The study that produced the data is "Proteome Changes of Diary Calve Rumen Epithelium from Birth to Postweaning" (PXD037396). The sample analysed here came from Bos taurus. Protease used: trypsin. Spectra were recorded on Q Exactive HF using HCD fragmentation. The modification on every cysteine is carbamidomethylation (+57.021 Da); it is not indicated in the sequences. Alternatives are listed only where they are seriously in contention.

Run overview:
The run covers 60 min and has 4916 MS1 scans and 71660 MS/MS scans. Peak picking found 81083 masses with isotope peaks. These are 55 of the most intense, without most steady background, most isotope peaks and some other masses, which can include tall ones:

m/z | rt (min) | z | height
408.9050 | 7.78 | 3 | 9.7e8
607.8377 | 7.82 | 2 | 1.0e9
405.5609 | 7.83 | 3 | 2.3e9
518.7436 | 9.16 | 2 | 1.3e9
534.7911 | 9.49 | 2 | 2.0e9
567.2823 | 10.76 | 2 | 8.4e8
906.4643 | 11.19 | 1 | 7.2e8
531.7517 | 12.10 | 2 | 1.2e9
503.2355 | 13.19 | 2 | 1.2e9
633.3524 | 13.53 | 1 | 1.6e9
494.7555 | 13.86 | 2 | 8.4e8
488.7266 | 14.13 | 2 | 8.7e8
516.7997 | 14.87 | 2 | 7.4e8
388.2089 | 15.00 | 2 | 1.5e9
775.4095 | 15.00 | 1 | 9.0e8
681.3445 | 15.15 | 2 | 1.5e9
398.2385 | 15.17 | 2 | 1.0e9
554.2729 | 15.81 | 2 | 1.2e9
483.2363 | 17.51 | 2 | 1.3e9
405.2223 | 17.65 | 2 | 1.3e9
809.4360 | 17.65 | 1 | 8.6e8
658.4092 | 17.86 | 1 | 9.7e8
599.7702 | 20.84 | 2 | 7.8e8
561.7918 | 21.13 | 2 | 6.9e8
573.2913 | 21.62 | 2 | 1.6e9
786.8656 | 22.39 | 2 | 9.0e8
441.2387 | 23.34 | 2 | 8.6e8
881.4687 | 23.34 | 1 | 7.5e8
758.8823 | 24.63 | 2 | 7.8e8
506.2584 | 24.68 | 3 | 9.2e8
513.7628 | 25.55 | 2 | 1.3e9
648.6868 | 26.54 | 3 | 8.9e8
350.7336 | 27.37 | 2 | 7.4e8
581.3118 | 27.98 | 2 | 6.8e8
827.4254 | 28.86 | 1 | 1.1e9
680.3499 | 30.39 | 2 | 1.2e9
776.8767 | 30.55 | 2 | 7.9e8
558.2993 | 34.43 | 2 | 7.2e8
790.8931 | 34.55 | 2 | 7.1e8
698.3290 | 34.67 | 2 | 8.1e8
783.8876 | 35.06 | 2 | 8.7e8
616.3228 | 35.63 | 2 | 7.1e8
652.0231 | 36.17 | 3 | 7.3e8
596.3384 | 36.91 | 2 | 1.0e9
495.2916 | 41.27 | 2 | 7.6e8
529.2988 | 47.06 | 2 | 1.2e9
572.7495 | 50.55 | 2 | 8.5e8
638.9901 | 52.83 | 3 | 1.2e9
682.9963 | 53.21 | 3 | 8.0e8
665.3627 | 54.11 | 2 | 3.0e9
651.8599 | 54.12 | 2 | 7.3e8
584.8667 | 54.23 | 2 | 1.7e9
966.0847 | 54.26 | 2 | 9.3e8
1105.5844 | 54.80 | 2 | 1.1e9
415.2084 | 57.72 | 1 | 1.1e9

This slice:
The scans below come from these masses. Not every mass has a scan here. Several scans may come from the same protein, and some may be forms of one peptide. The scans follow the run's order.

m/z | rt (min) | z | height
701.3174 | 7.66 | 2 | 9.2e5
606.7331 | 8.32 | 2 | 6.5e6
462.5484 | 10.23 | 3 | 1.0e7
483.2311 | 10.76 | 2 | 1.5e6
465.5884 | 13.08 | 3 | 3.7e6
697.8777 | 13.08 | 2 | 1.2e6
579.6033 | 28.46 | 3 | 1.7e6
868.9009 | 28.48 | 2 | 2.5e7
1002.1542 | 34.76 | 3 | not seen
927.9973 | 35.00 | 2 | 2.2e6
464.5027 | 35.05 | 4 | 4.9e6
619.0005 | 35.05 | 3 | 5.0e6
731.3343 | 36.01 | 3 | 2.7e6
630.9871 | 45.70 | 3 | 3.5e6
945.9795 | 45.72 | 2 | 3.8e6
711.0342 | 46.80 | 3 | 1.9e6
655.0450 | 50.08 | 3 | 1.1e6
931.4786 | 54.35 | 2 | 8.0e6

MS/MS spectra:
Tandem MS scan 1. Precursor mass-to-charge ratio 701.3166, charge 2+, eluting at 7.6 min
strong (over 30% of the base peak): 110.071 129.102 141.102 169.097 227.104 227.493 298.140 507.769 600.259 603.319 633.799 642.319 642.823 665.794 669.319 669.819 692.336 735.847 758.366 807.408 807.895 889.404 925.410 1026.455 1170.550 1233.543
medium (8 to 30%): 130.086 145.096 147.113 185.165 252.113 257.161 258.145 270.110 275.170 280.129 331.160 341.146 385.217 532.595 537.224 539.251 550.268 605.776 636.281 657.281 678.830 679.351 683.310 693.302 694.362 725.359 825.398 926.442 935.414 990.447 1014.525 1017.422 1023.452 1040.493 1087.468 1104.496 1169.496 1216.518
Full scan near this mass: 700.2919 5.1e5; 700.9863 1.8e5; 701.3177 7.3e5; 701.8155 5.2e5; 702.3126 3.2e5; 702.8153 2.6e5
Sequences that fit: {"APENTMHAM[Oxidation]QQK": "99%"}
Fragment matches: immonium H 110.07; y(1)-H2O+ 129.10; y(1)-NH3+ 130.09; a(2)+ 141.10; y(1)+ 147.11; b(2)+ 169.10; y(2)-H2O+ 257.16; y(2)-NH3+ 258.15; y(2)+ 275.17; b(3)-H2O+ 280.13; b(3)+ 298.14; internal PEN 341.15; y(3)-H2O+ 385.22; y(4)+ 550.27; y(11)-CH4SO++ 633.80; y(11)-NH3++ 657.28; y(11)++ 665.79; precursor-CH4SO++ 669.32; precursor-CH4SO++ M+1 669.82; y(6)-CH4SO+ 694.36; y(6)+ 758.37; y(7)+ 889.40; y(8)+ 990.45; y(9)-CH4SO+ 1040.49; y(9)-NH3+ 1087.47; y(9)+ 1104.50; y(10)-NH3+ 1216.52; y(10)+ 1233.54

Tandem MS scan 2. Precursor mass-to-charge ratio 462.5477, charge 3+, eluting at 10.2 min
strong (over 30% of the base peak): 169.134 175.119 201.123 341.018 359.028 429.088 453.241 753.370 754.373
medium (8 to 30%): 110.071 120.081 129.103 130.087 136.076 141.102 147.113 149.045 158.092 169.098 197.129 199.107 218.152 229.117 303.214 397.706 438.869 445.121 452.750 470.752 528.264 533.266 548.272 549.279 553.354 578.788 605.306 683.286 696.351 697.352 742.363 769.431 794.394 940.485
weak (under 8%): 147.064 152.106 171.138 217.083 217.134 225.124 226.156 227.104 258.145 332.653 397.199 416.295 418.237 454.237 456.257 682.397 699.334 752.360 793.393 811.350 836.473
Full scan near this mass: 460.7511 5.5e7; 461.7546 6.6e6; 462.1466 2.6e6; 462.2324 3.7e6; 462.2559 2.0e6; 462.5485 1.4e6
Relative to scan 1, this peptide measures about 16.00 Da lighter. Shared peaks include scan 1's b(2)+ and y(1)+. Shifted by that mass: scan 1's y(6)+ to 742.36.
Sequences that fit: {"APENTMHAMQQK": "90%"}
Fragment matches: immonium H 110.07; y(1)-H2O+ 129.10; y(1)-NH3+ 130.09; a(2)+ 141.10; y(1)+ 147.11; b(2)+ 169.10; y(2)-NH3+ 258.15; y(11)+++ 438.87; y(5)+ 605.31; y(6)+ 742.36

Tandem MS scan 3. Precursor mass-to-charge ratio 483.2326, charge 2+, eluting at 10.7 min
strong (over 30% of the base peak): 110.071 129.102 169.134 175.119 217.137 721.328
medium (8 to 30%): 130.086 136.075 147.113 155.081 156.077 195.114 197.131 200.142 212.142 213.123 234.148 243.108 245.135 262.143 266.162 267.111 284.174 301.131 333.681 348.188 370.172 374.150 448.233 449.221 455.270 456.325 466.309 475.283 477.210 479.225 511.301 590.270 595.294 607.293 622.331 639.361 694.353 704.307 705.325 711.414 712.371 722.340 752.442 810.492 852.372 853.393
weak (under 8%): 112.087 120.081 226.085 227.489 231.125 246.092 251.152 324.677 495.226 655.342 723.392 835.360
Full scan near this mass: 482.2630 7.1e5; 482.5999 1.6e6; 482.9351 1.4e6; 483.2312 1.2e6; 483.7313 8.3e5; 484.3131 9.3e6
Sequences that fit: {"LMNQMNSK": "99%"}
Fragment matches: y(1)-H2O+ 129.10; y(1)-NH3+ 130.09; y(1)+ 147.11; a(2)+ 217.14; y(2)+ 234.15; b(2)+ 245.14; y(3)+ 348.19; internal MNQ 374.15; y(4)+ 479.23; y(5)-NH3+ 590.27; y(5)+ 607.29; y(6)-NH3+ 704.31; y(6)+ 721.33; y(7)-NH3+ 835.36; y(7)+ 852.37

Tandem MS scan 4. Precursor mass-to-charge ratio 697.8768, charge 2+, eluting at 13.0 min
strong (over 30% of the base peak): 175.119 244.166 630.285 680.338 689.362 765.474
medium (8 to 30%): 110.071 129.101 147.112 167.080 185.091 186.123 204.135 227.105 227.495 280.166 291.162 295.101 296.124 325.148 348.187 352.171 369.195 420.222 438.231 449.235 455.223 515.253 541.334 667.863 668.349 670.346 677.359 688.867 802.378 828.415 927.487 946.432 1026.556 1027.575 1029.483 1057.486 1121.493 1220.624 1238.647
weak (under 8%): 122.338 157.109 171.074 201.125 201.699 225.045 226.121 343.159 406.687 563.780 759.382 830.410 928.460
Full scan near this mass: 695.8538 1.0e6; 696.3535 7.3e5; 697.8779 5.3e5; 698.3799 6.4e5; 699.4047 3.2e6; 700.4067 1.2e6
Sequences that fit: {"RASAEDVVVVHGR": "99%"}
Fragment matches: immonium H 110.07; y(1)-H2O+ 157.11; y(1)+ 175.12; y(3)-NH3+ 352.17; y(3)+ 369.20; b(5)+ 515.25; b(6)+ 630.29; precursor-H2O++ 688.87; precursor-NH3++ 689.36; y(7)+ 765.47; b(8)+ 828.42; b(9)+ 927.49; b(10)+ 1026.56; b(12)+ 1220.62; y(12)+ 1238.65

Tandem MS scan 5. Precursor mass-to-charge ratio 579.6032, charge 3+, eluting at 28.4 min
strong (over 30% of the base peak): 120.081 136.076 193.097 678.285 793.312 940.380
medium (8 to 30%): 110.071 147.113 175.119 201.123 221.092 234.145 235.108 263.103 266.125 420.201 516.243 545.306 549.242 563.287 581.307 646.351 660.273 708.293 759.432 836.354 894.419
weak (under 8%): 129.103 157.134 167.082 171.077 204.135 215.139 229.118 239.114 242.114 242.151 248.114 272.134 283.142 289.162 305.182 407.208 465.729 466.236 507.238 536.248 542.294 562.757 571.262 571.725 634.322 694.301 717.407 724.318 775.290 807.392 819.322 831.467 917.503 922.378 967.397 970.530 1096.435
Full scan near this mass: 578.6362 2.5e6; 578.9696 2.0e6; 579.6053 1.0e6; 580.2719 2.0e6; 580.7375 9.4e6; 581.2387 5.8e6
Sequences that fit: {"IQGGSVVEMQGDEMTR": "90%"}
Fragment matches: y(1)+ 175.12; b(2)+ 242.15; y(3)+ 407.21; y(4)+ 536.25; b(6)+ 542.29; y(6)+ 708.29; y(7)-NH3+ 819.32; y(7)+ 836.35; y(8)+ 967.40; y(9)+ 1096.44

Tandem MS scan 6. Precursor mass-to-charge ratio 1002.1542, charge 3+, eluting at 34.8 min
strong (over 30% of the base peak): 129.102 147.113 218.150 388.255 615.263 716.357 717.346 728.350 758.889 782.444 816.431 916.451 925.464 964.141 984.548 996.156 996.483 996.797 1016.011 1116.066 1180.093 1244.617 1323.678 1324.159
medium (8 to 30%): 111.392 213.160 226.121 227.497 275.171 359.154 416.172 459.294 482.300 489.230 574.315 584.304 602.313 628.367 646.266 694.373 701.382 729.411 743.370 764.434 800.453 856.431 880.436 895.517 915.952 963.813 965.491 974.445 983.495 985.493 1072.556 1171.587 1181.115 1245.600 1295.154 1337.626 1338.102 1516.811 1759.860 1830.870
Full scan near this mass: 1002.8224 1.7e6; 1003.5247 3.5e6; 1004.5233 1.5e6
Sequences that fit: {"DDKGTEQSITVAQDEGIRPNTTMEGLAK": "99%"}
Fragment matches: y(1)-H2O+ 129.10; y(1)+ 147.11; y(2)+ 218.15; b(3)+ 359.15; y(4)+ 388.26; b(4)+ 416.17; b(6)+ 646.27; y(13)++ 694.37; y(14)++ 758.89; y(16)++ 880.44; y(17)++ 915.95; y(17)++ M+1 916.45; y(26)+++ 925.46; y(27)+++ 963.81; y(27)+++ M+1 964.14; y(18)++ 965.49; b(9)+ 974.45; precursor-H2O+++ 996.16; precursor-NH3+++ 996.48; y(19)++ 1016.01; y(20)++ 1072.56; y(21)++ 1116.07; y(22)-NH3++ 1171.59; y(22)++ 1180.09; y(23)++ 1244.62; b(12)+ 1245.60; y(24)++ 1295.15; y(25)++ 1323.68; b(25)++ 1337.63; y(16)+ 1759.86; y(17)+ 1830.87

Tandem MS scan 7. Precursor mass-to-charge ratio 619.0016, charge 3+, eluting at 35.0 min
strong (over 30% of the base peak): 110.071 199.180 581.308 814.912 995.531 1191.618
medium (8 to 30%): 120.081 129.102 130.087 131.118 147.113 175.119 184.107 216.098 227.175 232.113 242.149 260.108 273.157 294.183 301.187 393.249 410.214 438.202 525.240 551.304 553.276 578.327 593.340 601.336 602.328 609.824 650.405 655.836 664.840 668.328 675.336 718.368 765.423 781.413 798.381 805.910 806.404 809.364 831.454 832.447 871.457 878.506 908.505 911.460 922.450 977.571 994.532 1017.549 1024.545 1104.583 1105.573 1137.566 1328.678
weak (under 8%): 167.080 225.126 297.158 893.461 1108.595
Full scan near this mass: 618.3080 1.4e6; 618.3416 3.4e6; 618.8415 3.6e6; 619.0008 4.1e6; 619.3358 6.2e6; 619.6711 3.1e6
Sequences that fit: {"ILGSGVHSSSVLHGMVFK": "99%"}
Fragment matches: immonium H 110.07; immonium F 120.08; y(1)-H2O+ 129.10; y(1)-NH3+ 130.09; y(1)+ 147.11; a(2)+ 199.18; b(2)+ 227.18; y(2)+ 294.18; y(3)+ 393.25; y(5)+ 581.31; y(12)-H2O++ 655.84; y(12)++ 664.84; y(6)+ 718.37; b(16)++ 781.41; y(16)-H2O++ 805.91; y(16)-NH3++ 806.40; y(16)++ 814.91; y(7)+ 831.45; y(17)++ 871.46; y(9)+ 1017.55; b(11)+ 1024.55; y(10)+ 1104.58; y(11)+ 1191.62; y(12)+ 1328.68

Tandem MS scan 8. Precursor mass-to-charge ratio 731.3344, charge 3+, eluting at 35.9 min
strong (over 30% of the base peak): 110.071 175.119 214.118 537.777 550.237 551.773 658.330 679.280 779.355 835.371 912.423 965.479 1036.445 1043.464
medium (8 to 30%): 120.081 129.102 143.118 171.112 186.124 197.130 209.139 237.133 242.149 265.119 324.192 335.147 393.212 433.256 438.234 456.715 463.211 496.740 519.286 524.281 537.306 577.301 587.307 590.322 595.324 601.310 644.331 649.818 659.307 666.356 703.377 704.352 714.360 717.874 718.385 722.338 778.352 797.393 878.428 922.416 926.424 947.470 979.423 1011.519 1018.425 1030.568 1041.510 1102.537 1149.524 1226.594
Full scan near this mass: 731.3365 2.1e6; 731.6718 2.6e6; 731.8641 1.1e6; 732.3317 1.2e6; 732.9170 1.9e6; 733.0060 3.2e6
Sequences that fit: {"TAIHTAAMDMLGGSGVESQCR": "99%"}
Fragment matches: immonium H 110.07; internal LG-CO 143.12; internal LG 171.11; y(1)+ 175.12; y(2)+ 335.15; b(9)++ 456.72; y(3)+ 463.21; b(5)+ 524.28; y(4)+ 550.24; b(6)-H2O+ 577.30; b(6)+ 595.32; b(7)+ 666.36; y(5)+ 679.28; y(6)+ 778.35; b(8)+ 797.39; y(7)+ 835.37; b(9)+ 912.42; y(8)+ 922.42; y(9)+ 979.42; y(10)-H2O+ 1018.43; y(10)+ 1036.45; b(10)+ 1043.46; y(11)+ 1149.52

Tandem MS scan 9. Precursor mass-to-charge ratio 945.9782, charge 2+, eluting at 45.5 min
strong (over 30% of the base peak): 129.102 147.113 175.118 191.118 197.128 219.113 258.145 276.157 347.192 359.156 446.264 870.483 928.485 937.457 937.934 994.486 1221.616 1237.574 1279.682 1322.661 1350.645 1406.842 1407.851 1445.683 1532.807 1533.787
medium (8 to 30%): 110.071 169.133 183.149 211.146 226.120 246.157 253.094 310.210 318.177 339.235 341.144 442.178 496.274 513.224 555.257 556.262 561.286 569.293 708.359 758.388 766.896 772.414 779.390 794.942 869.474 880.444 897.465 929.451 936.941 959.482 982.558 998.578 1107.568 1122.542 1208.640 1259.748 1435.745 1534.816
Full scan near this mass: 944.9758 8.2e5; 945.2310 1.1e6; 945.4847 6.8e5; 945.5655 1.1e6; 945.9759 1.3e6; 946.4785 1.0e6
Sequences that fit: {"KDDPLTNLNTAFDVAEK": "99%"}
Fragment matches: y(1)-H2O+ 129.10; y(1)+ 147.11; b(2)-H2O+ 226.12; y(2)-H2O+ 258.15; y(2)+ 276.16; b(3)-H2O+ 341.14; y(3)+ 347.19; b(3)+ 359.16; y(4)+ 446.26; y(5)+ 561.29; b(5)+ 569.29; y(6)+ 708.36; y(14)-NH3++ 758.39; y(14)++ 766.90; y(7)+ 779.39; a(8)+ 869.47; y(8)+ 880.44; b(8)+ 897.47; precursor-NH3++ 937.46; y(9)+ 994.49; y(10)+ 1107.57; y(11)+ 1221.62; y(12)+ 1322.66; y(13)+ 1435.75; b(13)+ 1445.68; y(14)+ 1532.81

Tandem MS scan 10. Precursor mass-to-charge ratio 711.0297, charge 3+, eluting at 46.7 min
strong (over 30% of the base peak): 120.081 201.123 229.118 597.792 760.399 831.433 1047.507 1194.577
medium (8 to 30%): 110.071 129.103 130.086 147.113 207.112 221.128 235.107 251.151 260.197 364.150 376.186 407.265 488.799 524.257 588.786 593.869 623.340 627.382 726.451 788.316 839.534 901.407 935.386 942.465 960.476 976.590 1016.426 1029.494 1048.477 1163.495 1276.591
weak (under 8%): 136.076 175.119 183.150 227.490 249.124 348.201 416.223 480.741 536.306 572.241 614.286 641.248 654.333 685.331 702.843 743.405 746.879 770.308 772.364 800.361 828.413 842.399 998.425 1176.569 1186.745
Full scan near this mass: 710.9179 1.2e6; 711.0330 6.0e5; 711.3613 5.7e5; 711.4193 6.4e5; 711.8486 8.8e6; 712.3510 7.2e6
Sequences that fit: not identified

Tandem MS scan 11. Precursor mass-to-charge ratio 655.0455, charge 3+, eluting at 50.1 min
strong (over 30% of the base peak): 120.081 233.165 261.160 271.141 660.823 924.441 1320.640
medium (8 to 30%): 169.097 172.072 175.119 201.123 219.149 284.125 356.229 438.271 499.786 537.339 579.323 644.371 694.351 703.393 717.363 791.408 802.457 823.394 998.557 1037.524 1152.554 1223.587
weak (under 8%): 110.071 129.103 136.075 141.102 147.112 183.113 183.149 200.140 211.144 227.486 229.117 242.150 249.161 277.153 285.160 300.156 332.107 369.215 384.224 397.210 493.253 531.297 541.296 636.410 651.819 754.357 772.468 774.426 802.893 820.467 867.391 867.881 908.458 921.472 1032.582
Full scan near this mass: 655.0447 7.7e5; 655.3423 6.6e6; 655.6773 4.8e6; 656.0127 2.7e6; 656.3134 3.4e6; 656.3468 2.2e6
Sequences that fit: no peptide assigned
Several fragments fit a peptide of similar m/z: LFVGNLPADITEDEFKR (3+), giving y(1)+ 175.12; b(2)+ 261.16; b(5)+ 531.30; y(4)+ 579.32; y(5)+ 694.35; y(6)+ 823.39; y(7)+ 924.44; y(8)+ 1037.52; y(9)+ 1152.55; y(10)+ 1223.59; y(11)+ 1320.64

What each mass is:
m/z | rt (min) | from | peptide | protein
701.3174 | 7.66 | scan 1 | APENTMHAM[Oxidation]QQK | ACTN1
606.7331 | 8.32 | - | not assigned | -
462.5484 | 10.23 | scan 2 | APENTMHAMQQK | ACTN1
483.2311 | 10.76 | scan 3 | LMNQMNSK | HSDL2
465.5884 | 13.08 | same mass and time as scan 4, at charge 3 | RASAEDVVVVHGR | ACAA1
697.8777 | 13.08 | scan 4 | RASAEDVVVVHGR | ACAA1
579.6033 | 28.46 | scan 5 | IQGGSVVEMQGDEMTR | IDH1
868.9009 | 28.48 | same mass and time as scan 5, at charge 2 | IQGGSVVEMQGDEMTR | IDH1
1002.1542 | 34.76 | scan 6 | DDKGTEQSITVAQDEGIRPNTTMEGLAK | ACAA1
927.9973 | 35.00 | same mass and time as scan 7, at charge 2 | ILGSGVHSSSVLHGMVFK | CCT8
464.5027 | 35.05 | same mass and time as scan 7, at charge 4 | ILGSGVHSSSVLHGMVFK | CCT8
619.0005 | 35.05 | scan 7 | ILGSGVHSSSVLHGMVFK | CCT8
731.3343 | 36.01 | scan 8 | TAIHTAAMDMLGGSGVESQCR | HSDL2
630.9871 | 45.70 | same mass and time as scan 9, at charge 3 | KDDPLTNLNTAFDVAEK | ACTN1
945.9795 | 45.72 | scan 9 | KDDPLTNLNTAFDVAEK | ACTN1
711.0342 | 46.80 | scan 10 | not assigned | -
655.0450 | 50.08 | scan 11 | not assigned | -
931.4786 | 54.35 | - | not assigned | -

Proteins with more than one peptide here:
- Scans 1, 2 and 9: 2 peptides of Alpha-actinin-1 (ACTN1, Q3B7N2). These scans cover residues 198-214 and 301-312 of its 892 residues.
- Scans 3 and 8: 2 peptides of Hydroxysteroid dehydrogenase-like protein 2 (HSDL2, A4FUZ6). These scans cover residues 199-219 and 410-417 of its 418 residues.
- Scans 4 and 6: 2 peptides of Acetyl-CoA acyltransferase 1 (ACAA1, Q3ZC41). These scans cover residues 32-44 and 232-259 of its 424 residues.